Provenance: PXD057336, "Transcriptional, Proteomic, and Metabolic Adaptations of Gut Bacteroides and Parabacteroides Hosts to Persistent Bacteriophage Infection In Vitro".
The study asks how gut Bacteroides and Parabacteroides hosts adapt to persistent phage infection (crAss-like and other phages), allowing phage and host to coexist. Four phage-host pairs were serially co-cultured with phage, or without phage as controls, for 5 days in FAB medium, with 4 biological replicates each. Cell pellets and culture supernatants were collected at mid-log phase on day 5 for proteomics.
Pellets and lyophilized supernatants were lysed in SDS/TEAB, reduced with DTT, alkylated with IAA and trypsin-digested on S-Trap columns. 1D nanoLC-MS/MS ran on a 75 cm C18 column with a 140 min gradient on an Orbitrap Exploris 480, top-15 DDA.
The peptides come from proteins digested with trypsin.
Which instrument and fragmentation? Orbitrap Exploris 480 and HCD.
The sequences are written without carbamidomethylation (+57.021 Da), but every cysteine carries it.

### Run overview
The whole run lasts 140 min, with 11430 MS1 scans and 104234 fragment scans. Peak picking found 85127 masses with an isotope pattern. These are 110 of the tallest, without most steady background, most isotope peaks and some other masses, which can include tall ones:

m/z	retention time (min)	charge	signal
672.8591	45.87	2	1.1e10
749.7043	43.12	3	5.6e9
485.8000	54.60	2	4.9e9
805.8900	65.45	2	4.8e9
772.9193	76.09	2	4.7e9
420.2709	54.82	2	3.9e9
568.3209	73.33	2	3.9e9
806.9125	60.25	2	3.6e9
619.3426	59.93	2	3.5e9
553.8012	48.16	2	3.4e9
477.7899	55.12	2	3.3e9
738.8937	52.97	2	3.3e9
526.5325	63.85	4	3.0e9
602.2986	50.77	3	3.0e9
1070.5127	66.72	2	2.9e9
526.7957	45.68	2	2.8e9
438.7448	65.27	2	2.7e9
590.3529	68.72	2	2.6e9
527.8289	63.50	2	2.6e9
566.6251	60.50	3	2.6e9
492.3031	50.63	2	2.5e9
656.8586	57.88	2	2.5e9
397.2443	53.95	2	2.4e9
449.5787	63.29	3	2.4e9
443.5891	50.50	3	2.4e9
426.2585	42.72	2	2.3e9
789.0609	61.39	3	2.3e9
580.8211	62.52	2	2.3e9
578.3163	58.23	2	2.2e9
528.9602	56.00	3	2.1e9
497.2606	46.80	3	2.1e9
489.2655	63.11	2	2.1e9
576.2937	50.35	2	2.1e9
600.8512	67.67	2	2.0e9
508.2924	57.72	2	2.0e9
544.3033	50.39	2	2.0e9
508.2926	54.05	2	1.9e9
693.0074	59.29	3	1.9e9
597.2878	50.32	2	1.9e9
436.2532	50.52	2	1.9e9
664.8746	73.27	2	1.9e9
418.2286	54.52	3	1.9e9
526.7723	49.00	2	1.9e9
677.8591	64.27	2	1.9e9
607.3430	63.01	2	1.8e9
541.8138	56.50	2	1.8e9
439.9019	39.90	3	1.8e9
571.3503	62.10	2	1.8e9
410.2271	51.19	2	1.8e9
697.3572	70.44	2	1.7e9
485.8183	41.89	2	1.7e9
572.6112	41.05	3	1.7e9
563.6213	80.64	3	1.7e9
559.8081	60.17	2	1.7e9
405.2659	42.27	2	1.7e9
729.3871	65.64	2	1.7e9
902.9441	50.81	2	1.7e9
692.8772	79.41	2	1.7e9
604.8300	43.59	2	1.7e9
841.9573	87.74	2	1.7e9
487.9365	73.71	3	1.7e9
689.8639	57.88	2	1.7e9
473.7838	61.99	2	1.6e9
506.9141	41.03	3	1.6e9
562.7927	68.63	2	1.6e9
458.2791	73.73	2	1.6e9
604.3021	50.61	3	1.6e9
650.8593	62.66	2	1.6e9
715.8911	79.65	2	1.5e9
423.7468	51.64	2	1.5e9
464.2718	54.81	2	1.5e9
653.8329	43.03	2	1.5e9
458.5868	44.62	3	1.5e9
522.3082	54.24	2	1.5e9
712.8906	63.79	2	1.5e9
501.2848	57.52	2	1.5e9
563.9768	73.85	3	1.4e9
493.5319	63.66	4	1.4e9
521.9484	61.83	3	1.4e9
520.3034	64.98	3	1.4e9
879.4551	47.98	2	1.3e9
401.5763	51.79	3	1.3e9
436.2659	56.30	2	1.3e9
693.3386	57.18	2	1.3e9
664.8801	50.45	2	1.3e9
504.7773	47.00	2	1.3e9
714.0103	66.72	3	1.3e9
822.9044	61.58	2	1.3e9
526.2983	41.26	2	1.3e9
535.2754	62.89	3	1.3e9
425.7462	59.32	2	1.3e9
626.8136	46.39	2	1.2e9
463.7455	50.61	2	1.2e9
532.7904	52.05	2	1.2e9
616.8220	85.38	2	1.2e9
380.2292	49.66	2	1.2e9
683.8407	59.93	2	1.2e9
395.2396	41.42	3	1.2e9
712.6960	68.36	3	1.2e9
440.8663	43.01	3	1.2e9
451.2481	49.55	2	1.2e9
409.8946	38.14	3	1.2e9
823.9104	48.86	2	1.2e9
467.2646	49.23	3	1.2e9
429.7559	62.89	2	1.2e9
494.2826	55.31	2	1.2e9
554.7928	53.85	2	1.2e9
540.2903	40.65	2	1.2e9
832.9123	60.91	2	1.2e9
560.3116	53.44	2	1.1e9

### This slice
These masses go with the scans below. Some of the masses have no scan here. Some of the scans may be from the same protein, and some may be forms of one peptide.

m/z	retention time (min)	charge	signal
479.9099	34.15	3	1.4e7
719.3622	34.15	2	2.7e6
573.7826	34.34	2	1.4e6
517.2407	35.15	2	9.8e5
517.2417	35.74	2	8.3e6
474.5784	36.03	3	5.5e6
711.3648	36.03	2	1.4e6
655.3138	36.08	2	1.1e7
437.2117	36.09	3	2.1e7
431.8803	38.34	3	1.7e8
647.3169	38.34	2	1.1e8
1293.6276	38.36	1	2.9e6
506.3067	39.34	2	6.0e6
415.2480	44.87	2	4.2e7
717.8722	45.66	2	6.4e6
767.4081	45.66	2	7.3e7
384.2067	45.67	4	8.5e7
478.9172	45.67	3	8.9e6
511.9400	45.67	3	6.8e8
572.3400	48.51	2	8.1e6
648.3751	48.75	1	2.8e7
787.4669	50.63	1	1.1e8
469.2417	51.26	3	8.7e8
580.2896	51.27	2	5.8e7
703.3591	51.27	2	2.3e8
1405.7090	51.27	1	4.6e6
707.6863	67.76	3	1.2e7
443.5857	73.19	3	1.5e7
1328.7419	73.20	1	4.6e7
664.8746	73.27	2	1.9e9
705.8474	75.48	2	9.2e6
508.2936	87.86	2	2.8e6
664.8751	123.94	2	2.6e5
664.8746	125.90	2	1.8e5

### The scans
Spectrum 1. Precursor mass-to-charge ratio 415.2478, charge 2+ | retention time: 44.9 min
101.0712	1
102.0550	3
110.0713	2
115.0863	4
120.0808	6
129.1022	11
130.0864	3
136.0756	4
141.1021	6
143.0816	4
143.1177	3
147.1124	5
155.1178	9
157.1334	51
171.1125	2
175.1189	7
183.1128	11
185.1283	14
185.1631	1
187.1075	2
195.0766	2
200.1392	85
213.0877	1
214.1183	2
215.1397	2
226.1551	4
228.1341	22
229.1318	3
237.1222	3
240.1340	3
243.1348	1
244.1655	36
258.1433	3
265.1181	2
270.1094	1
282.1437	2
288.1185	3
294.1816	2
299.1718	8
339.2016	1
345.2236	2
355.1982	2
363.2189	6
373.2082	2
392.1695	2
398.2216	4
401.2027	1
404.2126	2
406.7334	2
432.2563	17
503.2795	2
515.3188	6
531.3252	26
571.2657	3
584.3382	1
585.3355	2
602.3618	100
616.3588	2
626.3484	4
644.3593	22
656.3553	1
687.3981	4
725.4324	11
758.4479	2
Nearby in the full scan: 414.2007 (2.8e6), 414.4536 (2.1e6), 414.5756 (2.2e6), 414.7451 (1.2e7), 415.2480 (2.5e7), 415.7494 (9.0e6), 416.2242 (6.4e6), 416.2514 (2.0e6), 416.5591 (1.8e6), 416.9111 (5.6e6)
Ion assignments: no ion series assigned
Best candidate: unknown

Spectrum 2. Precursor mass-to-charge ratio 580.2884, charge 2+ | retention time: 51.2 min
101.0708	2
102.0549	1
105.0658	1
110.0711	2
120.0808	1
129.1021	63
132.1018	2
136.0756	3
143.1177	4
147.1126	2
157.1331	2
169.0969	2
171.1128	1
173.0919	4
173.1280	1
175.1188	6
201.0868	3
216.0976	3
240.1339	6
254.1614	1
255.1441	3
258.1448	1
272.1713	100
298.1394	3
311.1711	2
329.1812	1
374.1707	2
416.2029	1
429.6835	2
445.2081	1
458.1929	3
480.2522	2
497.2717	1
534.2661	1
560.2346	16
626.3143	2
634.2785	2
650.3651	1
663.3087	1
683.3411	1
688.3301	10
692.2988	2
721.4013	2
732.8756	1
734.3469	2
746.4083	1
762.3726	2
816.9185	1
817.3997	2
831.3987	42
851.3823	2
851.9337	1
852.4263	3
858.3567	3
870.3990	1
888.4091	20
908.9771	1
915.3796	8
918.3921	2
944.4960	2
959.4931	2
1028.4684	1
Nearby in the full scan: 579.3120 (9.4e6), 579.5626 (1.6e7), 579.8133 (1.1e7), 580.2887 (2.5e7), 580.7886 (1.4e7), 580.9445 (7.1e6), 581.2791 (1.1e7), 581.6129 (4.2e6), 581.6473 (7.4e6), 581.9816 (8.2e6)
Ion assignments: {"175.1188": "y1", "272.1713": "y2", "534.2661": "y4", "663.3087": "y5", "734.3469": "y6", "831.3987": "y7", "416.2029": "y7++", "959.4931": "y8", "480.2522": "y8++", "201.0868": "b2", "329.1812": "b3", "497.2717": "b5", "626.3143": "b6", "888.4091": "b8", "254.1614": "y2-H2O", "255.1441": "y2-NH3", "311.1711": "b3-H2O", "240.1339": "b5-H2O++", "870.3990": "b8-H2O", "173.0919": "a2", "169.0969": "int PA", "258.1448": "int EK", "298.1394": "int PAE", "445.2081": "int PAEF", "560.2346": "int PAEFD", "102.0549": "imm(E)", "120.0808": "imm(F)"}
Best candidate: AEKPAEFDPR
Confidence: confident, 99%
Lower-ranked matches: none found

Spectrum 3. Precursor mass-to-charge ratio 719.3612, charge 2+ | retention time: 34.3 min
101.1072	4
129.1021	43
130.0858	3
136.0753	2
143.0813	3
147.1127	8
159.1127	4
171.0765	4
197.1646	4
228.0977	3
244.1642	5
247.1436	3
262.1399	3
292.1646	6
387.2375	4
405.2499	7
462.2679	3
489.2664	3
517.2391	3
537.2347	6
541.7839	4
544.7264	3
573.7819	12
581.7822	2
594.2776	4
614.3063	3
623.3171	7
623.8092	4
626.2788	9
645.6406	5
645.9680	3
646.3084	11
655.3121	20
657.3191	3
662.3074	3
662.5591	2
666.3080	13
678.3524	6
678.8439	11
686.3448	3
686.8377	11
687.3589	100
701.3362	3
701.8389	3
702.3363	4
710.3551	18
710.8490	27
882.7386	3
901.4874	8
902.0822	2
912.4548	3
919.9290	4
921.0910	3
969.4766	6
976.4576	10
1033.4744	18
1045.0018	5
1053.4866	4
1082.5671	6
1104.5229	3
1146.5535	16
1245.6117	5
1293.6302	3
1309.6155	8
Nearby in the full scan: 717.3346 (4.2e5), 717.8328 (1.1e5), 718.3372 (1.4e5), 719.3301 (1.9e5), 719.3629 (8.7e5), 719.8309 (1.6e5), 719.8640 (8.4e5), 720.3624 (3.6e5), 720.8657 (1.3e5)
Ion assignments: {"147.1127": "y1", "537.2347": "y4", "976.4576": "y8", "1033.4744": "y9", "517.2391": "y9++", "1146.5535": "y10", "573.7819": "y10++", "1309.6155": "y11", "655.3121": "y11++", "292.1646": "b2", "405.2499": "b3", "462.2679": "b4", "901.4874": "b8", "581.7822": "b10++", "646.3084": "b11++", "129.1021": "y1-H2O", "130.0858": "y1-NH3", "912.4548": "y8-CH4SO", "969.4766": "y9-CH4SO", "541.7839": "y10-CH4SO++", "1245.6117": "y11-CH4SO", "623.3171": "y11-CH4SO++", "387.2375": "b3-H2O", "101.1072": "a1", "687.3589": "precursor-CH4SO++", "710.3551": "precursor-H2O++", "710.8490": "precursor-NH3++", "136.0753": "imm(Y)"}
Best candidate: KYLGPARDNM(+15.99)EK
Confidence: confident, 99%
Lower-ranked matches: none found

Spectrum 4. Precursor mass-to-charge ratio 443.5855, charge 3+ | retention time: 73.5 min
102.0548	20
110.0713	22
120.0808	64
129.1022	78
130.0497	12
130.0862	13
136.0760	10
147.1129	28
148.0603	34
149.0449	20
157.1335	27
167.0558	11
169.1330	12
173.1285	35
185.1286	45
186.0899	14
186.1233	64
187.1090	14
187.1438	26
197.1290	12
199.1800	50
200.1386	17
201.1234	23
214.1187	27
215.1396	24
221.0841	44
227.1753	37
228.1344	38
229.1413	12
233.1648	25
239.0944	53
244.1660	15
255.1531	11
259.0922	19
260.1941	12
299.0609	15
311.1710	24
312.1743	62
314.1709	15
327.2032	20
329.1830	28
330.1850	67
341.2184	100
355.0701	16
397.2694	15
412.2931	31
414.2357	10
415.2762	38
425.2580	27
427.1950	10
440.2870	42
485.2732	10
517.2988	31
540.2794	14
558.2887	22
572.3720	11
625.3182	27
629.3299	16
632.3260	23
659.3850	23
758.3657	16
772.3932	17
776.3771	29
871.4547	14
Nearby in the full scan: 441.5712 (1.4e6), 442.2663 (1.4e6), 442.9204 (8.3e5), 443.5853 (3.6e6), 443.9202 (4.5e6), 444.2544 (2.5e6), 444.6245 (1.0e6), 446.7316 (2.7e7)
Ion assignments: {"148.0603": "y1", "517.2988": "y5", "632.3260": "y6", "776.3771": "y8", "227.1753": "b2", "341.2184": "b3", "440.2870": "b4", "130.0497": "y1-H2O", "314.1709": "y3-H2O", "758.3657": "y8-H2O", "871.4547": "y9-H2O", "199.1800": "a2", "412.2931": "a4", "327.2032": "int INV", "414.2357": "int DGKL", "102.0548": "imm(E)"}
Best candidate: IINVLGSDGKLAE
Confidence: confident, 99%
Lower-ranked matches: none found

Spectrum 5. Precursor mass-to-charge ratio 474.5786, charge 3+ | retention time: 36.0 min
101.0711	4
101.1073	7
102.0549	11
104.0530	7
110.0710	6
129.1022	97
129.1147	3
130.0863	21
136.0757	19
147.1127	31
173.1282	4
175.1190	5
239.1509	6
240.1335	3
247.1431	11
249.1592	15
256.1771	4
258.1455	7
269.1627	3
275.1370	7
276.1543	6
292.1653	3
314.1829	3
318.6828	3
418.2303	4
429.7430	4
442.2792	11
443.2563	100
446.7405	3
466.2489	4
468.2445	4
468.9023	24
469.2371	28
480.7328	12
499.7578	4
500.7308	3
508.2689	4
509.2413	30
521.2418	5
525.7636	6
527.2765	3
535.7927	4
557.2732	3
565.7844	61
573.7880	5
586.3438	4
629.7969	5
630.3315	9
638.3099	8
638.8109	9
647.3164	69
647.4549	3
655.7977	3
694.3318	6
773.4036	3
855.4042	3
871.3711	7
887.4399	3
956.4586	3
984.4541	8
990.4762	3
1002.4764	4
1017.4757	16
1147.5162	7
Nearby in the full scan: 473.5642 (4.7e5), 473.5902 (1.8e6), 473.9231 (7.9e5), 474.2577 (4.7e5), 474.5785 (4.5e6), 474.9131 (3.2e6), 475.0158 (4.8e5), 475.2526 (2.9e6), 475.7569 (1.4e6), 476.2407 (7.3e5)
Against scan 3, this peptide measures about 15.99 Da lighter. Recurring here: scan 3's b2 and y1. Moved by the same mass, divided by the ion's charge: scan 3's b10++ to 573.7880, b11++ to 638.3099, y4 to 521.2418, y9 to 1017.4757, y9++ to 509.2413.
Ion assignments: {"147.1127": "y1", "276.1543": "y2", "521.2418": "y4", "480.7328": "y8++", "1017.4757": "y9", "509.2413": "y9++", "565.7844": "y10++", "647.3164": "y11++", "292.1653": "b2", "508.2689": "b9++", "573.7880": "b10++", "638.3099": "b11++", "129.1022": "y1-H2O", "130.0863": "y1-NH3", "258.1455": "y2-H2O", "500.7308": "y9-NH3++", "557.2732": "y10-NH3++", "275.1370": "b2-NH3", "499.7578": "b9-NH3++", "629.7969": "b11-NH3++", "101.1073": "a1", "468.9023": "precursor-NH3+++", "102.0549": "imm(E)", "104.0530": "imm(M)", "129.1147": "imm(R)", "136.0757": "imm(Y)", "469.2371": "precursor-NH3+++ isotope", "638.8109": "b11++ isotope"}
Best candidate: KYLGPARDNMEK
Confidence: confident, 99%
Lower-ranked matches: none found

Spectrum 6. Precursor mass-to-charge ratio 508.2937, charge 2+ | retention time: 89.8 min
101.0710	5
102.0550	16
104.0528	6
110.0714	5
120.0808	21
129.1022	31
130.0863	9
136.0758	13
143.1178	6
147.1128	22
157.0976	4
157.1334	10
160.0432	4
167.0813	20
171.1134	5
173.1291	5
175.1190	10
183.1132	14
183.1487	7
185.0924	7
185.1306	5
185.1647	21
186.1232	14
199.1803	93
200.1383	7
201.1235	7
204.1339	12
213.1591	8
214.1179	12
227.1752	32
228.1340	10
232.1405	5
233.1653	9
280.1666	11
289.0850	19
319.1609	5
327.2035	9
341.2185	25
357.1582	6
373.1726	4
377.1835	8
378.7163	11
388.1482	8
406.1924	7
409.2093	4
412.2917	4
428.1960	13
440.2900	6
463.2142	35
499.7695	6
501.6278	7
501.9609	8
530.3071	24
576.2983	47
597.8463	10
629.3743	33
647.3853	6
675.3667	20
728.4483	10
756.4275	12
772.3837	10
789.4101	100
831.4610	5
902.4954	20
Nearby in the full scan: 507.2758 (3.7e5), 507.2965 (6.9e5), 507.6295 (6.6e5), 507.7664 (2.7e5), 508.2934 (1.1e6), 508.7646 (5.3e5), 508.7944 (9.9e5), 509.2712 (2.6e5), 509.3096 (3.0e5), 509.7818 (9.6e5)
Relative to scan 4, the neutral mass is about 313.16 Da lighter. Recurring here: that scan's b2, b3 and b4. Moved by the same mass: scan 4's y5 to 204.1339 (y2 here), y6 to 319.1609 (y3 here), y8 to 463.2142 (y5 here).
Ion assignments: {"147.1128": "y1", "204.1339": "y2", "319.1609": "y3", "406.1924": "y4", "463.2142": "y5", "576.2983": "y6", "675.3667": "y7", "789.4101": "y8", "902.4954": "y9", "227.1752": "b2", "341.2185": "b3", "440.2900": "b4", "129.1022": "y1-H2O", "130.0863": "y1-NH3", "186.1232": "y2-H2O", "772.3837": "y8-NH3", "199.1803": "a2", "412.2917": "a4", "143.1178": "int LG-CO", "171.1134": "int LG", "185.1647": "int VL-CO", "200.1383": "int IN-CO", "213.1591": "int VL", "214.1179": "int NV", "228.1340": "int IN", "327.2035": "int INV", "373.1726": "int LGSD"}
Best candidate: IINVLGSDGK
Confidence: confident, 99%
Lower-ranked matches: none found

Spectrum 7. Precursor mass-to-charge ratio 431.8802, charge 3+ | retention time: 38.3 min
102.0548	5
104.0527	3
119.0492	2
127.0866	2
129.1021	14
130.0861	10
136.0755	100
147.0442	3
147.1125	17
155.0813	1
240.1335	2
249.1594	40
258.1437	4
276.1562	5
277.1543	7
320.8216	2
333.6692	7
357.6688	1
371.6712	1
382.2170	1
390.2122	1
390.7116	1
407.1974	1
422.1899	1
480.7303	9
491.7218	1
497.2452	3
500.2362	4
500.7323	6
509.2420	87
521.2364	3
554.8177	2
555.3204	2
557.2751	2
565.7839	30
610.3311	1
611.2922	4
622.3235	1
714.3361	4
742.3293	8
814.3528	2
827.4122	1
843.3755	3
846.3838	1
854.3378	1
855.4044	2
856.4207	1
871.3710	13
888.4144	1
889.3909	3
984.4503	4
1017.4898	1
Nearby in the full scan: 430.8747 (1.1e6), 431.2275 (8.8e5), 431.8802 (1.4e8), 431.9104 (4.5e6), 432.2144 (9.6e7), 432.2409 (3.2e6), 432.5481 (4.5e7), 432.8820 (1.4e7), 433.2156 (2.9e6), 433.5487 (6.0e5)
Relative to scan 5, this peptide measures about 128.10 Da lighter. The peaks in common include that scan's y1, y2, y4, y8++, y9, y9++ and y10++.
Ion assignments: {"147.1125": "y1", "276.1562": "y2", "407.1974": "y3", "521.2364": "y4", "480.7303": "y8++", "320.8216": "y8+++", "1017.4898": "y9", "509.2420": "y9++", "565.7839": "y10++", "277.1543": "b2", "129.1021": "y1-H2O", "130.0861": "y1-NH3", "258.1437": "y2-H2O", "846.3838": "y7-NH3", "500.2362": "y9-H2O++", "557.2751": "y10-NH3++", "500.7323": "b9-H2O++", "249.1594": "a2", "127.0866": "int GP-CO", "155.0813": "int GP", "382.2170": "int GPAR", "102.0548": "imm(E)", "104.0527": "imm(M)", "136.0755": "imm(Y)"}
Best candidate: YLGPARDNMEK
Confidence: confident, 99%
Lower-ranked matches: none found

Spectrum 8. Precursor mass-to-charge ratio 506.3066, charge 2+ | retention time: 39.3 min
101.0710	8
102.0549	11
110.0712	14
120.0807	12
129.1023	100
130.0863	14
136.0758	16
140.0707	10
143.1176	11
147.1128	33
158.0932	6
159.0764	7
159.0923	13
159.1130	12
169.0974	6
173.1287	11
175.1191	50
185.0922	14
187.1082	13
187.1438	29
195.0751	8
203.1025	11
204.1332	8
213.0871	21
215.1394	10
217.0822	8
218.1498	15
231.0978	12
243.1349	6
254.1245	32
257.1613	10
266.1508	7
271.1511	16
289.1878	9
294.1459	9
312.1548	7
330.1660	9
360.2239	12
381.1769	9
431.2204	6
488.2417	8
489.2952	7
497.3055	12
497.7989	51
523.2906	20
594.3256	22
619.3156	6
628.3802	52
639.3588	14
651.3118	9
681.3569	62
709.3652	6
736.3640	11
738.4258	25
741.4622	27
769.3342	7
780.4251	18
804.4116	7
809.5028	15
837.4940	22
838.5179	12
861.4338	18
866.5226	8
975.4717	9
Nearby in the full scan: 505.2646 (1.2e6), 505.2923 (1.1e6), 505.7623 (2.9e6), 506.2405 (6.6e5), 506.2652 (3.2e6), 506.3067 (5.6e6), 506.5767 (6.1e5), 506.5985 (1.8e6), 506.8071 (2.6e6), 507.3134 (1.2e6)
Ion assignments: {"175.1191": "y1", "628.3802": "y6", "741.4622": "y7", "271.1511": "b2", "639.3588": "b6", "738.4258": "b7", "837.4940": "b8", "158.0932": "y1-NH3", "257.1613": "y2-NH3", "254.1245": "b2-NH3", "809.5028": "a8", "497.3055": "precursor-H2O++", "497.7989": "precursor-NH3++"}
Best candidate: NRIPSAVVR
Confidence: confident, 99%
Lower-ranked matches: none found
Apparently also in the isolation window: ETVSAYAAAK, 2+, precursor 505.76. Ions: y1 147.1128, y2 218.1498, b2 231.0978, y3 289.1878, b3 330.1660, y4 360.2239, y5 523.2906, y6 594.3256, y7 681.3569, y8 780.4251

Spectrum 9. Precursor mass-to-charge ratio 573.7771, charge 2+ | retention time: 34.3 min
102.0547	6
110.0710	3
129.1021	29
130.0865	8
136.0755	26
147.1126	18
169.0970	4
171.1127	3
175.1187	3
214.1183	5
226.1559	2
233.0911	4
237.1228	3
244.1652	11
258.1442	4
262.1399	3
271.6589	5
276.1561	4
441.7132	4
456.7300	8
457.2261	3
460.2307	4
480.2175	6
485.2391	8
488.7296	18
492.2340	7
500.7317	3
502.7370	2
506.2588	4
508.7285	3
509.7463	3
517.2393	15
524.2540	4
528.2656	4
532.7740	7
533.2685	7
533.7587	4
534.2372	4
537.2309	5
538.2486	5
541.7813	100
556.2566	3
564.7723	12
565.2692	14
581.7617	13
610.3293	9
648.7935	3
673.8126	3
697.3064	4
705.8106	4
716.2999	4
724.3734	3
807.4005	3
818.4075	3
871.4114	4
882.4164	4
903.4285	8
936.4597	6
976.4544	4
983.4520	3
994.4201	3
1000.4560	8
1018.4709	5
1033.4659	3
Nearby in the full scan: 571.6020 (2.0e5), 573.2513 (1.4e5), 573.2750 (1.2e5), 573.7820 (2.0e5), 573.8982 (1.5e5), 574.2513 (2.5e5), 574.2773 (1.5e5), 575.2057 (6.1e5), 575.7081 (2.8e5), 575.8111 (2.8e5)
Compared with scan 3, this peptide measures about 291.17 Da lighter. Shared peaks include that scan's y1, y4, y8, y9 and y9++. Shifted by that mass, divided by the ion's charge: scan 3's b8 to 610.3293 (b6 here), b11++ to 500.7317 (b9++ here).
Ion assignments: {"147.1126": "y1", "276.1561": "y2", "537.2309": "y4", "976.4544": "y8", "488.7296": "y8++", "1033.4659": "y9", "517.2393": "y9++", "171.1127": "b2", "610.3293": "b6", "724.3734": "b7", "871.4114": "b8", "1000.4560": "b9", "500.7317": "b9++", "129.1021": "y1-H2O", "130.0865": "y1-NH3", "258.1442": "y2-H2O", "456.7300": "y8-CH4SO++", "480.2175": "y8-NH3++", "485.2391": "y9-CH4SO++", "508.7285": "y9-NH3++", "936.4597": "b9-CH4SO", "541.7813": "precursor-CH4SO++", "564.7723": "precursor-H2O++", "565.2692": "precursor-NH3++", "102.0547": "imm(E)"}
Best candidate: LGPARDNM(+15.99)EK
Confidence: fairly confident, 90%
Lower-ranked matches: none found

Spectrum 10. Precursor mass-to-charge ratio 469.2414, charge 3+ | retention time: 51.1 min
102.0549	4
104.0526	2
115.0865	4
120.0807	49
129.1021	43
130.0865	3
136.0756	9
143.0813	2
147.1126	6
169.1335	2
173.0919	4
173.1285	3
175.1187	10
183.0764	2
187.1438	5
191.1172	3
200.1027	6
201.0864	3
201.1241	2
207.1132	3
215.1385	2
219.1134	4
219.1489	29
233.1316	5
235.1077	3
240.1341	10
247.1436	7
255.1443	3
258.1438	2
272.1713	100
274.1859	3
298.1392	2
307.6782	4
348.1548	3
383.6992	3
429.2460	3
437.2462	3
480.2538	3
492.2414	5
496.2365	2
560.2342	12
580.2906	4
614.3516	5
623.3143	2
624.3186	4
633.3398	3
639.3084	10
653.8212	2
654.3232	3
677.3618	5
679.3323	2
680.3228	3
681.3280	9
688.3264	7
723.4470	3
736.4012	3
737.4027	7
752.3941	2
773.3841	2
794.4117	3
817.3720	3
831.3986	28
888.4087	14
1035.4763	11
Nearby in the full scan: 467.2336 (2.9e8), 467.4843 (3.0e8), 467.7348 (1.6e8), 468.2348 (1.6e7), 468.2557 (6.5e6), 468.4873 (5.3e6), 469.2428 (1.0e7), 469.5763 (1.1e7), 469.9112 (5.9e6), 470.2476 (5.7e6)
Relative to scan 2, the neutral mass is about 246.14 Da heavier. The two peak together, so the shorter may have broken off the longer in the ion source. Recurring here: scan 2's y1, y2, y7 and y8++.
Ion assignments: {"175.1187": "y1", "272.1713": "y2", "831.3986": "y7", "480.2538": "y8++", "580.2906": "y10++", "653.8212": "y11++", "247.1436": "b2", "255.1443": "y2-NH3", "219.1489": "a2", "173.0919": "int AE-CO", "183.0764": "int AE-H2O", "191.1172": "int FA-CO", "201.0864": "int AE", "219.1134": "int FA", "240.1341": "int EK-H2O", "258.1438": "int EK", "298.1392": "int PAE", "348.1548": "int FAE", "560.2342": "int PAEFD", "102.0549": "imm(E)", "120.0807": "imm(F)", "654.3232": "y11++ isotope"}
Best candidate: VFAEKPAEFDPR
Confidence: confident, 99%
Lower-ranked matches: none found

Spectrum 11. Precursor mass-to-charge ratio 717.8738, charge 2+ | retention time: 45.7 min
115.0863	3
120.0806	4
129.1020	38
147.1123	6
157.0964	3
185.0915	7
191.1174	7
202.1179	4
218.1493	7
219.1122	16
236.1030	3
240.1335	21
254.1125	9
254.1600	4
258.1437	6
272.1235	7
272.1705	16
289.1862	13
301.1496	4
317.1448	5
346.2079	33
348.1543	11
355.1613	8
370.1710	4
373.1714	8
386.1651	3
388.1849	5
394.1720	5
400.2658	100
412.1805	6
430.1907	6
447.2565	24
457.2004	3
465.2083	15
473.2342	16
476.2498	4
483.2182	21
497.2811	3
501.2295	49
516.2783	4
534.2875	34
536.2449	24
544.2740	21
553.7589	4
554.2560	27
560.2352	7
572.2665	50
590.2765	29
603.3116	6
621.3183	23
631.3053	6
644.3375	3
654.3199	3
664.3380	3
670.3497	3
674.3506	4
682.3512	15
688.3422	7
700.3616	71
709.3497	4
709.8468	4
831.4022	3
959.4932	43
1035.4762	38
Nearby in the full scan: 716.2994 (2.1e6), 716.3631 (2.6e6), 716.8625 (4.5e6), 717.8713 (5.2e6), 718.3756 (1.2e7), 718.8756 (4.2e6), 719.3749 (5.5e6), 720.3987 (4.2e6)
Ion assignments: {"147.1123": "y1", "400.2658": "y3", "959.4932": "y8", "219.1122": "b2", "348.1543": "b3", "476.2498": "b4", "644.3375": "b6", "1035.4762": "b9", "129.1020": "y1-H2O", "497.2811": "y4-H2O", "191.1174": "a2", "560.2352": "int PAEFD", "120.0806": "imm(F)"}
Best candidate: FAEKPAEFDPRK
Confidence: confident, 98%
Lower-ranked matches: none found

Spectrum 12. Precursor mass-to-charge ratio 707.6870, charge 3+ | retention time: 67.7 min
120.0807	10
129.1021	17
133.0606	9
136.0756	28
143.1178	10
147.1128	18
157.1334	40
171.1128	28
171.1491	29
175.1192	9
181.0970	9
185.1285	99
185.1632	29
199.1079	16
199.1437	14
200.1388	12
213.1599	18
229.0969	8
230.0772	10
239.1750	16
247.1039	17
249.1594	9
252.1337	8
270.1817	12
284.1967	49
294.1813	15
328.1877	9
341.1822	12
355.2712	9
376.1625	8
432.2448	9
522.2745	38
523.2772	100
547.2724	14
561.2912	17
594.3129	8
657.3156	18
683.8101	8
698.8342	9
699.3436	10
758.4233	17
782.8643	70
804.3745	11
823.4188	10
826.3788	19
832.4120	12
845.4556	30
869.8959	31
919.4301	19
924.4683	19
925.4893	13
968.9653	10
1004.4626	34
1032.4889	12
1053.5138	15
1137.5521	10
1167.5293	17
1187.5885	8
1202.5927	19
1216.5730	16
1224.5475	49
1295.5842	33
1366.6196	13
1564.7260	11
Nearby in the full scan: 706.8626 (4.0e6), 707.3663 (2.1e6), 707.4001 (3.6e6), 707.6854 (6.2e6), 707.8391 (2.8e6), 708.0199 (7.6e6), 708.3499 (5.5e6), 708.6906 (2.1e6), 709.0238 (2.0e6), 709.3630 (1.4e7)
Ion assignments: {"147.1128": "y1", "832.4120": "y6", "1004.4626": "y8", "1167.5293": "y9", "1224.5475": "y10", "1295.5842": "y11", "1366.6196": "y12", "683.8101": "y12++", "1564.7260": "y14", "782.8643": "y14++", "826.3788": "y15++", "869.8959": "y16++", "919.4301": "y17++", "968.9653": "y18++", "185.1285": "b2", "284.1967": "b3", "129.1021": "y1-H2O", "157.1334": "a2", "143.1178": "int AV-CO", "171.1128": "int AV", "171.1491": "int VV-CO", "181.0970": "int PT-H2O", "199.1079": "int PT", "199.1437": "int VV", "270.1817": "int AVV", "341.1822": "int PTAA", "120.0807": "imm(F)", "136.0756": "imm(Y)"}
Best candidate: IAVVSSPTAAGYGDFCHQLK
Confidence: confident, 99%
Lower-ranked matches: none found

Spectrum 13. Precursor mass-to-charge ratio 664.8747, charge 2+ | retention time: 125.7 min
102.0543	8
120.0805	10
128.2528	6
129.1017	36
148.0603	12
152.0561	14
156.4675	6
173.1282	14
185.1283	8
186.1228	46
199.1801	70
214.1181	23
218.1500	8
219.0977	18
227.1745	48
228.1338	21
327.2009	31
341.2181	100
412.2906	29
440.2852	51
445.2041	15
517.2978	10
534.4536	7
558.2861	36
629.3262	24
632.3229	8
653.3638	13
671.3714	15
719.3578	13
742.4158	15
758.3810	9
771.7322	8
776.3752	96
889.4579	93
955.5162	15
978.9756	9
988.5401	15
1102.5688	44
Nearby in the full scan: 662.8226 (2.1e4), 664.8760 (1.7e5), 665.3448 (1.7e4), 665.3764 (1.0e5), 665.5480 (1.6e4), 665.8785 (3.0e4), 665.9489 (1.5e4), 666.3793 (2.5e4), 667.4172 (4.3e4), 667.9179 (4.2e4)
Same neutral mass as scan 4, at another charge, but 52 min later. Recurring here: that scan's b2, b3, b4, y1, y5, y6 and y8.
Ion assignments: {"148.0603": "y1", "219.0977": "y2", "517.2978": "y5", "632.3229": "y6", "719.3578": "y7", "776.3752": "y8", "889.4579": "y9", "988.5401": "y10", "1102.5688": "y11", "227.1745": "b2", "341.2181": "b3", "440.2852": "b4", "199.1801": "a2", "412.2906": "a4", "185.1283": "int LA", "186.1228": "int GK", "214.1181": "int NV", "228.1338": "int IN", "327.2009": "int INV", "102.0543": "imm(E)"}
Best candidate: IINVLGSDGKLAE
Confidence: confident, 99%
Lower-ranked matches: none found

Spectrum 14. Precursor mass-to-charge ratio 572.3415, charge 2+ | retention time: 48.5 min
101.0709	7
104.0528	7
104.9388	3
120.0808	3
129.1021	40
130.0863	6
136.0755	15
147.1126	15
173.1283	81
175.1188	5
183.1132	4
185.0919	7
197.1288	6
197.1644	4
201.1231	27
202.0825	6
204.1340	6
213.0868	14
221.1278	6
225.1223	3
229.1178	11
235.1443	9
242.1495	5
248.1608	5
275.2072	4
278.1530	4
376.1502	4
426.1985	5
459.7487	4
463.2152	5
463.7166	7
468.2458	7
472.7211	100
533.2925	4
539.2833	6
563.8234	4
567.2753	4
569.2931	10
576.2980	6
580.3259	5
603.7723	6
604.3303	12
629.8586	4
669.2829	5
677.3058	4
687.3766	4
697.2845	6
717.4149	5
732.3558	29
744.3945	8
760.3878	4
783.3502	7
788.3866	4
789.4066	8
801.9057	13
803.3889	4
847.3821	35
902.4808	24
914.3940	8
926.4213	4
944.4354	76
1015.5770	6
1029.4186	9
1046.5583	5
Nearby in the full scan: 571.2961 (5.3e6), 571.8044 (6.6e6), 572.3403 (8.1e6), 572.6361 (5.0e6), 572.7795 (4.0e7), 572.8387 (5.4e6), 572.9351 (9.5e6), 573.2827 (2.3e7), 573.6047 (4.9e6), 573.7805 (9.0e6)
Against scan 6, this peptide measures about 128.10 Da heavier. Shared peaks include scan 6's y1, y2, y5, y6 and y8.
Ion assignments: {"147.1126": "y1", "204.1340": "y2", "463.2152": "y5", "576.2980": "y6", "789.4066": "y8", "1015.5770": "y10", "129.1021": "y1-H2O", "130.0863": "y1-NH3", "563.8234": "precursor-NH3++"}
Best candidate: KIINVLGSDGK
Confidence: fairly confident, 90%
Lower-ranked matches: none found

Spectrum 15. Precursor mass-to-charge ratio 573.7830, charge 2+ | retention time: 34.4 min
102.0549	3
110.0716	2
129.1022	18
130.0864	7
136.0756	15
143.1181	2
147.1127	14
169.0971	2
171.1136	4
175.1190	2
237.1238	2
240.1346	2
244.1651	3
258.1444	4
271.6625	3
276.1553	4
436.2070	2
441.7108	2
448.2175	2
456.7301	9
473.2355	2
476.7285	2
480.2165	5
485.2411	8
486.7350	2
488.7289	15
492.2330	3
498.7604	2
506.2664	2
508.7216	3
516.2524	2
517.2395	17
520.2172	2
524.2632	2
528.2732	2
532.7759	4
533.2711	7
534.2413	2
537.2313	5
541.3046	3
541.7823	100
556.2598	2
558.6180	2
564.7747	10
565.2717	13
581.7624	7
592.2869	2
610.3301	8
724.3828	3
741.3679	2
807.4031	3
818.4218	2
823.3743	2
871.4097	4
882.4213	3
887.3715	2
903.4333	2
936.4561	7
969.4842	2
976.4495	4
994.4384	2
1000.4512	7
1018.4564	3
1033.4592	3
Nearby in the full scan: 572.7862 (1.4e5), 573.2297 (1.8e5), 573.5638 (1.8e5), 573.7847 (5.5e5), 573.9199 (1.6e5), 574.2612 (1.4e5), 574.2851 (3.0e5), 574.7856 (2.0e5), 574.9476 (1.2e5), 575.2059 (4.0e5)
Same precursor as scan 9 and at about the same time. Shared peaks include that scan's b8, b9, y1, y2, y4, y8, y8++ and y9++.
Ion assignments: {"147.1127": "y1", "276.1553": "y2", "537.2313": "y4", "976.4495": "y8", "488.7289": "y8++", "517.2395": "y9++", "171.1136": "b2", "610.3301": "b6", "871.4097": "b8", "436.2070": "b8++", "1000.4512": "b9", "129.1022": "y1-H2O", "130.0864": "y1-NH3", "258.1444": "y2-H2O", "473.2355": "y4-CH4SO", "456.7301": "y8-CH4SO++", "480.2165": "y8-NH3++", "485.2411": "y9-CH4SO++", "508.7216": "y9-NH3++", "936.4561": "b9-CH4SO", "143.1181": "a2", "541.7823": "precursor-CH4SO++", "564.7747": "precursor-H2O++", "565.2717": "precursor-NH3++", "102.0549": "imm(E)"}
Best candidate: LGPARDNM(+15.99)EK
Confidence: confident, 99%
Lower-ranked matches: none found

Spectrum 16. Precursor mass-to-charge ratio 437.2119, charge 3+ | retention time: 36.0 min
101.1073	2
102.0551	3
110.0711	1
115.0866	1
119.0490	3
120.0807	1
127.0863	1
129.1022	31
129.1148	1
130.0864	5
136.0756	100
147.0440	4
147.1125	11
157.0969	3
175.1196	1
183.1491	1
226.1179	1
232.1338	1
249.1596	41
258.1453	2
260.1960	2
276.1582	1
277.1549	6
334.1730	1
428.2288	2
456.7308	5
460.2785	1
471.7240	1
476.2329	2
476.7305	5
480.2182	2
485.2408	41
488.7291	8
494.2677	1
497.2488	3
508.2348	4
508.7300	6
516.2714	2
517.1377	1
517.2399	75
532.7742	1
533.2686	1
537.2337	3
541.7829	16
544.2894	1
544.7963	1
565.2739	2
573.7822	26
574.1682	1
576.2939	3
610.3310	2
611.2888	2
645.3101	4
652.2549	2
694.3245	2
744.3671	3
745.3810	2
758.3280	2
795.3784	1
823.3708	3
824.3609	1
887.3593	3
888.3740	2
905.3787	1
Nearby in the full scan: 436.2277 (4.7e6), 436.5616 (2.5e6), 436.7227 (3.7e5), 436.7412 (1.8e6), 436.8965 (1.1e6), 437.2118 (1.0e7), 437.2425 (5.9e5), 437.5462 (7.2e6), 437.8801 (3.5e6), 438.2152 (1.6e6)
Against scan 7, the neutral mass is about 16.00 Da heavier. Recurring here: that scan's b2, y1 and y2. Moved by the same mass, divided by the ion's charge: scan 7's y4 to 537.2337, y8++ to 488.7291, y9++ to 517.2399, y10++ to 573.7822.
Ion assignments: {"147.1125": "y1", "276.1582": "y2", "537.2337": "y4", "652.2549": "y5", "488.7291": "y8++", "517.2399": "y9++", "573.7822": "y10++", "277.1549": "b2", "334.1730": "b3", "129.1022": "y1-H2O", "130.0864": "y1-NH3", "258.1453": "y2-H2O", "744.3671": "y6-CH4SO", "456.7308": "y8-CH4SO++", "480.2182": "y8-NH3++", "485.2408": "y9-CH4SO++", "508.2348": "y9-H2O++", "541.7829": "y10-CH4SO++", "565.2739": "y10-NH3++", "508.7300": "b9-H2O++", "249.1596": "a2", "226.1179": "int GPA", "101.1073": "imm(K)", "102.0551": "imm(E)", "129.1148": "imm(R)", "136.0756": "imm(Y)"}
Best candidate: YLGPARDNM(+15.99)EK
Confidence: confident, 99%
Lower-ranked matches: none found

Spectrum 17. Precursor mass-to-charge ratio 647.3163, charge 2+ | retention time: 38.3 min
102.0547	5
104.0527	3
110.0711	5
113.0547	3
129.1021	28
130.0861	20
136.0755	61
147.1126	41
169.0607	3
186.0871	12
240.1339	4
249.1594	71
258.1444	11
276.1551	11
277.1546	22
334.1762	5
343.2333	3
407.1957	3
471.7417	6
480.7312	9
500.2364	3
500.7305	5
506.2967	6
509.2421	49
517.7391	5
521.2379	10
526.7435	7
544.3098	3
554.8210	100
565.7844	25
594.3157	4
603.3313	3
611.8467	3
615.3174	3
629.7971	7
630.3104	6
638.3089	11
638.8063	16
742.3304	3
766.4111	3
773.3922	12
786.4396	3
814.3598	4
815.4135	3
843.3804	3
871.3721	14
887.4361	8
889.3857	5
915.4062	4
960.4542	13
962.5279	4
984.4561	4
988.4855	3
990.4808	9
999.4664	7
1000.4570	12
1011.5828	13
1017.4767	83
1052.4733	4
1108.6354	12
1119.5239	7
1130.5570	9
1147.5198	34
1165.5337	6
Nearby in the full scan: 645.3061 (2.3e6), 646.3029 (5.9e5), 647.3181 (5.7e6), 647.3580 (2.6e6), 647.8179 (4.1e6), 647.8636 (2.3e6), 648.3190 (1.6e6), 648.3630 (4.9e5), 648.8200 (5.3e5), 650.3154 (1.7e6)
The same neutral mass as scan 7, in a different charge state and at about the same time. The peaks in common include that scan's y1, y2, y3, y4, y8++, y9, y9++ and y10++.
Ion assignments: {"147.1126": "y1", "276.1551": "y2", "407.1957": "y3", "521.2379": "y4", "960.4542": "y8", "480.7312": "y8++", "1017.4767": "y9", "509.2421": "y9++", "1130.5570": "y10", "565.7844": "y10++", "277.1546": "b2", "334.1762": "b3", "773.3922": "b7", "887.4361": "b8", "1147.5198": "b10", "129.1021": "y1-H2O", "130.0861": "y1-NH3", "258.1444": "y2-H2O", "999.4664": "y9-H2O", "500.2364": "y9-H2O++", "1000.4570": "b9-H2O", "249.1594": "a2", "1119.5239": "a10", "638.3089": "precursor-H2O++", "638.8063": "precursor-NH3++", "102.0547": "imm(E)", "104.0527": "imm(M)", "136.0755": "imm(Y)"}
Best candidate: YLGPARDNMEK
Confidence: confident, 99%
Lower-ranked matches: none found
Apparently also in the isolation window: ANPPKEIGGSPVK, 2+, precursor 647.36. Ions: b2 186.0871, y3 343.2333, y6 544.3098, y8 786.4396, y10 1011.5828, y11 1108.6354

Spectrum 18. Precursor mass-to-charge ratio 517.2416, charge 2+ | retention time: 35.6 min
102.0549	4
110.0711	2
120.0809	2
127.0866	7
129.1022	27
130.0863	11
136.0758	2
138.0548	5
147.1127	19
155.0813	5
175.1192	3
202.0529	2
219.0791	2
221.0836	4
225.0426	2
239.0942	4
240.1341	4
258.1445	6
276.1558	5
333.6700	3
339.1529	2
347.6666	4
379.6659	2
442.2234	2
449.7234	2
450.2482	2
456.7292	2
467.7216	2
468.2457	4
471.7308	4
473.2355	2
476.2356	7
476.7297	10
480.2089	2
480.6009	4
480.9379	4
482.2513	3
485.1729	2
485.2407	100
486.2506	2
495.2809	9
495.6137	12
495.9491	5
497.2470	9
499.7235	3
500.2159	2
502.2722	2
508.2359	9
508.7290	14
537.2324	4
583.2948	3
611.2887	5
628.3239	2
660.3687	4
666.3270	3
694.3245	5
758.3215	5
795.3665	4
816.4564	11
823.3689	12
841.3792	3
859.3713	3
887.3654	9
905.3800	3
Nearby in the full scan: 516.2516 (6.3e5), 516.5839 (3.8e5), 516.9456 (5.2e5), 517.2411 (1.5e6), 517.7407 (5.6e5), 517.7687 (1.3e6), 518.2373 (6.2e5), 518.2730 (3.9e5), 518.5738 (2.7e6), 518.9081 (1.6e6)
Against scan 9, this peptide measures about 113.07 Da lighter. Shared peaks include that scan's y1, y2 and y4. Moved by the same mass: scan 9's b6 to 497.2470 (b5 here), b7 to 611.2887 (b6 here), b9 to 887.3654 (b8 here).
Ion assignments: {"147.1127": "y1", "276.1558": "y2", "537.2324": "y4", "155.0813": "b2", "497.2470": "b5", "611.2887": "b6", "758.3215": "b7", "379.6659": "b7++", "887.3654": "b8", "129.1022": "y1-H2O", "130.0863": "y1-NH3", "258.1445": "y2-H2O", "473.2355": "y4-CH4SO", "694.3245": "b7-CH4SO", "823.3689": "b8-CH4SO", "127.0866": "a2", "583.2948": "a6", "859.3713": "a8", "485.2407": "precursor-CH4SO++", "508.2359": "precursor-H2O++", "508.7290": "precursor-NH3++", "102.0549": "imm(E)"}
Best candidate: GPARDNM(+15.99)EK
Confidence: confident, 99%
Lower-ranked matches: none found

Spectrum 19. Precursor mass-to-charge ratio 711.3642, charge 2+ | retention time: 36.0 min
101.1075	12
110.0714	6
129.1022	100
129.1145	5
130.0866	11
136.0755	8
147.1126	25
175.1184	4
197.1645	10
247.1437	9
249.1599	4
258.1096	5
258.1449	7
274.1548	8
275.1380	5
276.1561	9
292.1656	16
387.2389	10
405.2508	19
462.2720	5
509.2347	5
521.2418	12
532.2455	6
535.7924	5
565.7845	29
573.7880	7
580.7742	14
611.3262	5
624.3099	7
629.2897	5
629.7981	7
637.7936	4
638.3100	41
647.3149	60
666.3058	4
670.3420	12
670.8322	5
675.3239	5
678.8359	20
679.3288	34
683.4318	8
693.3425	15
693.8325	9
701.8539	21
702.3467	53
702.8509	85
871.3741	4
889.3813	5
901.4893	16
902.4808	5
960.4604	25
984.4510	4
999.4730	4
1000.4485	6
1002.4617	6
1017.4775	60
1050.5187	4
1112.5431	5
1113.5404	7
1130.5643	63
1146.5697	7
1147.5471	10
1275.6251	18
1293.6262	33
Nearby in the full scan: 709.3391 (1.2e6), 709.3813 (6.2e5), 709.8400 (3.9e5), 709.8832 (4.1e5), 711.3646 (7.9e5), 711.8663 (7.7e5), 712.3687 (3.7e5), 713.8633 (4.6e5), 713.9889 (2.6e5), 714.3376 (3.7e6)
The same neutral mass as scan 5, in a different charge state and at about the same time. Shared peaks include that scan's b10++, b11++, y1, y2, y4, y9, y10++ and y11++.
Ion assignments: {"147.1126": "y1", "276.1561": "y2", "521.2418": "y4", "960.4604": "y8", "1017.4775": "y9", "1130.5643": "y10", "565.7845": "y10++", "1293.6262": "y11", "647.3149": "y11++", "292.1656": "b2", "405.2508": "b3", "462.2720": "b4", "901.4893": "b8", "1146.5697": "b10", "573.7880": "b10++", "1275.6251": "b11", "638.3100": "b11++", "129.1022": "y1-H2O", "130.0866": "y1-NH3", "258.1449": "y2-H2O", "999.4730": "y9-H2O", "1000.4485": "y9-NH3", "1112.5431": "y10-H2O", "1113.5404": "y10-NH3", "274.1548": "b2-H2O", "275.1380": "b2-NH3", "387.2389": "b3-H2O", "629.7981": "b11-NH3++", "101.1075": "a1", "702.8509": "precursor-NH3++", "129.1145": "imm(R)", "136.0755": "imm(Y)"}
Best candidate: KYLGPARDNMEK
Confidence: confident, 99%
Lower-ranked matches: none found

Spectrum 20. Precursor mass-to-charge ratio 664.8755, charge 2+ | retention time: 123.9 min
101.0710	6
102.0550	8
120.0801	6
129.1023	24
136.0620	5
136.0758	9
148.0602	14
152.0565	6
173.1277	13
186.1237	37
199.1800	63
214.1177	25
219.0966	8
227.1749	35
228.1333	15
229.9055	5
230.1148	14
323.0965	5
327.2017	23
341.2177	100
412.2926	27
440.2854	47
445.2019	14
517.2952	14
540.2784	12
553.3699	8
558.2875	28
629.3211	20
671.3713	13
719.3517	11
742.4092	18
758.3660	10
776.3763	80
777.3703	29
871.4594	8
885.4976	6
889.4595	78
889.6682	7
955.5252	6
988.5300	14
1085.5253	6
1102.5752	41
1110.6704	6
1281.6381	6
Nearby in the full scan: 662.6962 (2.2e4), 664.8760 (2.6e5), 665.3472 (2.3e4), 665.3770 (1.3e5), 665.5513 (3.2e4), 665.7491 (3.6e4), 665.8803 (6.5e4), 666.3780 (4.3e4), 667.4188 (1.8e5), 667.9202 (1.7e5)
The same precursor as scan 13, but 2 min earlier. The peaks in common include scan 13's y1, y2, y5, y7, y8, y9, y10 and y11.
Ion assignments: {"148.0602": "y1", "219.0966": "y2", "517.2952": "y5", "719.3517": "y7", "776.3763": "y8", "889.4595": "y9", "988.5300": "y10", "1102.5752": "y11", "227.1749": "b2", "341.2177": "b3", "440.2854": "b4", "553.3699": "b5", "758.3660": "y8-H2O", "199.1800": "a2", "412.2926": "a4", "186.1237": "int GK", "214.1177": "int NV", "228.1333": "int IN", "327.2017": "int INV", "102.0550": "imm(E)"}
Best candidate: IINVLGSDGKLAE
Confidence: confident, 99%
Lower-ranked matches: none found

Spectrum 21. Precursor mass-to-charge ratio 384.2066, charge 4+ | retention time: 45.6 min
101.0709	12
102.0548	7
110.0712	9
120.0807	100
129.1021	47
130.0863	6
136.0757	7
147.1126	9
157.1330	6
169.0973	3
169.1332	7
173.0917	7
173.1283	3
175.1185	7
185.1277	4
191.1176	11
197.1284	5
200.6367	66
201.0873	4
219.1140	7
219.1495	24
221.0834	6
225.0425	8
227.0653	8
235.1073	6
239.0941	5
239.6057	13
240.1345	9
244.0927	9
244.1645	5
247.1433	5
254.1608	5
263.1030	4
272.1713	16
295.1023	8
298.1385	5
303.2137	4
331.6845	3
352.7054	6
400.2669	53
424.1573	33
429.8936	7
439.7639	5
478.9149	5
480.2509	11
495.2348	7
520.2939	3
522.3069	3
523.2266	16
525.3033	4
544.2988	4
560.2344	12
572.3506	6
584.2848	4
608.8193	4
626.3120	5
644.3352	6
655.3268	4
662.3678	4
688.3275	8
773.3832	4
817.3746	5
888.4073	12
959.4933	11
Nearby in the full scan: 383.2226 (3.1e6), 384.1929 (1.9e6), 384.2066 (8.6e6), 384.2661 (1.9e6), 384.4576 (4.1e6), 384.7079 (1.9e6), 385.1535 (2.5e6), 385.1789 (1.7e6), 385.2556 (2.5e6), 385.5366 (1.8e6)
Against scan 11, the neutral mass is about 99.06 Da heavier. The two peak together, so the shorter may have broken off the longer in the ion source. Recurring here: that scan's y1, y3 and y8.
Ion assignments: {"147.1126": "y1", "303.2137": "y2", "400.2669": "y3", "200.6367": "y3++", "662.3678": "y5", "331.6845": "y5++", "959.4933": "y8", "480.2509": "y8++", "544.2988": "y9++", "608.8193": "y10++", "644.3352": "y11++", "429.8936": "y11+++", "478.9149": "y12+++", "247.1433": "b2", "129.1021": "y1-H2O", "130.0863": "y1-NH3", "219.1495": "a2", "169.0973": "int PA", "173.0917": "int AE-CO", "191.1176": "int FA-CO", "201.0873": "int AE", "219.1140": "int FA", "235.1073": "int FD-CO", "254.1608": "int PR", "263.1030": "int FD", "298.1385": "int PAE", "560.2344": "int PAEFD", "102.0548": "imm(E)", "120.0807": "imm(F)"}
Best candidate: VFAEKPAEFDPRK
Confidence: confident, 99%
Lower-ranked matches: none found

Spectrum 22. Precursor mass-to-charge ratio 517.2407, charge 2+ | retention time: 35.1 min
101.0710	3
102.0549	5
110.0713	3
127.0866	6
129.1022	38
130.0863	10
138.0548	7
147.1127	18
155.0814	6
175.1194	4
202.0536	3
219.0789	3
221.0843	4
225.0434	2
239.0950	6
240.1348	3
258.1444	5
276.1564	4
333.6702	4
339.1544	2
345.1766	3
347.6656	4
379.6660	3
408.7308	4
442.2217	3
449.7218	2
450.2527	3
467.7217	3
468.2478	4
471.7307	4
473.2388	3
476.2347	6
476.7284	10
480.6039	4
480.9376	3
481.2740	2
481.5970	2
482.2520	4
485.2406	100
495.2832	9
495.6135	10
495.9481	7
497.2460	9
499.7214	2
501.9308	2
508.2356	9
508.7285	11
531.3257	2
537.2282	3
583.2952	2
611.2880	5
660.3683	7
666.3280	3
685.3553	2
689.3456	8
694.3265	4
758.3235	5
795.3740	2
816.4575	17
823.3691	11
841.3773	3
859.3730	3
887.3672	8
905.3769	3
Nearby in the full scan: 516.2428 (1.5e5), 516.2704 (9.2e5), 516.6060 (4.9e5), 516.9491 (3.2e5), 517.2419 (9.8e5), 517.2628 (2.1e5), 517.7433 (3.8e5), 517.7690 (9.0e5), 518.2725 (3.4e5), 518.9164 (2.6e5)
Same precursor as scan 18 and at about the same time. Shared peaks include scan 18's b5, b6, b7, b7++, b8, y1, y2 and y4.
Ion assignments: {"147.1127": "y1", "276.1564": "y2", "537.2282": "y4", "155.0814": "b2", "497.2460": "b5", "611.2880": "b6", "758.3235": "b7", "379.6660": "b7++", "887.3672": "b8", "129.1022": "y1-H2O", "130.0863": "y1-NH3", "258.1444": "y2-H2O", "473.2388": "y4-CH4SO", "694.3265": "b7-CH4SO", "823.3691": "b8-CH4SO", "127.0866": "a2", "583.2952": "a6", "859.3730": "a8", "485.2406": "precursor-CH4SO++", "508.2356": "precursor-H2O++", "508.7285": "precursor-NH3++", "102.0549": "imm(E)"}
Best candidate: GPARDNM(+15.99)EK
Confidence: confident, 99%
Lower-ranked matches: none found

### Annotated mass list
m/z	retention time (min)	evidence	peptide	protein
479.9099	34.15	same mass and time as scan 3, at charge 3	KYLGPARDNM(+15.99)EK	fructose-bisphosphate aldolase (A0A139KYC6)
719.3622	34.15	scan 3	KYLGPARDNM(+15.99)EK	fructose-bisphosphate aldolase (A0A139KYC6)
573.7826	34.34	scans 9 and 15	LGPARDNM(+15.99)EK	fructose-bisphosphate aldolase (A0A139KYC6)
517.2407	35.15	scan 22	GPARDNM(+15.99)EK	fructose-bisphosphate aldolase (A0A139KYC6)
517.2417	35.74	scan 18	GPARDNM(+15.99)EK	fructose-bisphosphate aldolase (A0A139KYC6)
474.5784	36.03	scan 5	KYLGPARDNMEK	fructose-bisphosphate aldolase (A0A139KYC6)
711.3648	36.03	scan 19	KYLGPARDNMEK	fructose-bisphosphate aldolase (A0A139KYC6)
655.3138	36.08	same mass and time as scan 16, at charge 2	YLGPARDNM(+15.99)EK	fructose-bisphosphate aldolase (A0A139KYC6)
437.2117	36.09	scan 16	YLGPARDNM(+15.99)EK	fructose-bisphosphate aldolase (A0A139KYC6)
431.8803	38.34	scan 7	YLGPARDNMEK	fructose-bisphosphate aldolase (A0A139KYC6)
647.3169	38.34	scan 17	YLGPARDNMEK	fructose-bisphosphate aldolase (A0A139KYC6)
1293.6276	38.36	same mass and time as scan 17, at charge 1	YLGPARDNMEK	fructose-bisphosphate aldolase (A0A139KYC6)
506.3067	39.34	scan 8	NRIPSAVVR	xseA
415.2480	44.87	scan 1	no label	-
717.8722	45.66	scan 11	FAEKPAEFDPRK	fructose-bisphosphate aldolase (A0A139KYC6)
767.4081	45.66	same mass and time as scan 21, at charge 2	VFAEKPAEFDPRK	fructose-bisphosphate aldolase (A0A139KYC6)
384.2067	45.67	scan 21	VFAEKPAEFDPRK	fructose-bisphosphate aldolase (A0A139KYC6)
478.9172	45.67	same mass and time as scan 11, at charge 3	FAEKPAEFDPRK	fructose-bisphosphate aldolase (A0A139KYC6)
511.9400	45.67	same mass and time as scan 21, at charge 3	VFAEKPAEFDPRK	fructose-bisphosphate aldolase (A0A139KYC6)
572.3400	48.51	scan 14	KIINVLGSDGK	fructose-bisphosphate aldolase (A0A139KYC6)
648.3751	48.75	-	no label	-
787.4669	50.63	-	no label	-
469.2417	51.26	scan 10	VFAEKPAEFDPR	fructose-bisphosphate aldolase (A0A139KYC6)
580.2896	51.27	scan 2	AEKPAEFDPR	fructose-bisphosphate aldolase (A0A139KYC6)
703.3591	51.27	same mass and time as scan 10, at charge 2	VFAEKPAEFDPR	fructose-bisphosphate aldolase (A0A139KYC6)
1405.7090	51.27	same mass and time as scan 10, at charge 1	VFAEKPAEFDPR	fructose-bisphosphate aldolase (A0A139KYC6)
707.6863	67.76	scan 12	IAVVSSPTAAGYGDFCHQLK	xseA
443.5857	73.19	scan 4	IINVLGSDGKLAE	fructose-bisphosphate aldolase (A0A139KYC6)
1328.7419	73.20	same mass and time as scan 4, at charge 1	IINVLGSDGKLAE	fructose-bisphosphate aldolase (A0A139KYC6)
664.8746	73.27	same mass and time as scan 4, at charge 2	IINVLGSDGKLAE	fructose-bisphosphate aldolase (A0A139KYC6)
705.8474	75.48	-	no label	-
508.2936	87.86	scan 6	IINVLGSDGK	fructose-bisphosphate aldolase (A0A139KYC6)
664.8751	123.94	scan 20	IINVLGSDGKLAE	fructose-bisphosphate aldolase (A0A139KYC6)
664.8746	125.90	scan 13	IINVLGSDGKLAE	fructose-bisphosphate aldolase (A0A139KYC6)

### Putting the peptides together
- Scans 2, 3, 4, 5, 6, 7, 9, 10, 11, 13, 14, 15, 16, 17, 18, 19, 20, 21 and 22: 11 peptides of fructose-bisphosphate aldolase (DW712_15390, A0A139KYC6, Bacteroides intestinalis). These scans cover residues 293-316 and 321-334 of its 334 residues.
- Scans 8 and 12: 2 peptides of Exodeoxyribonuclease 7 large subunit (xseA, A0A6N2XHF8, Bacteroides intestinalis). These scans cover residues 152-171 and 314-322 of its 412 residues.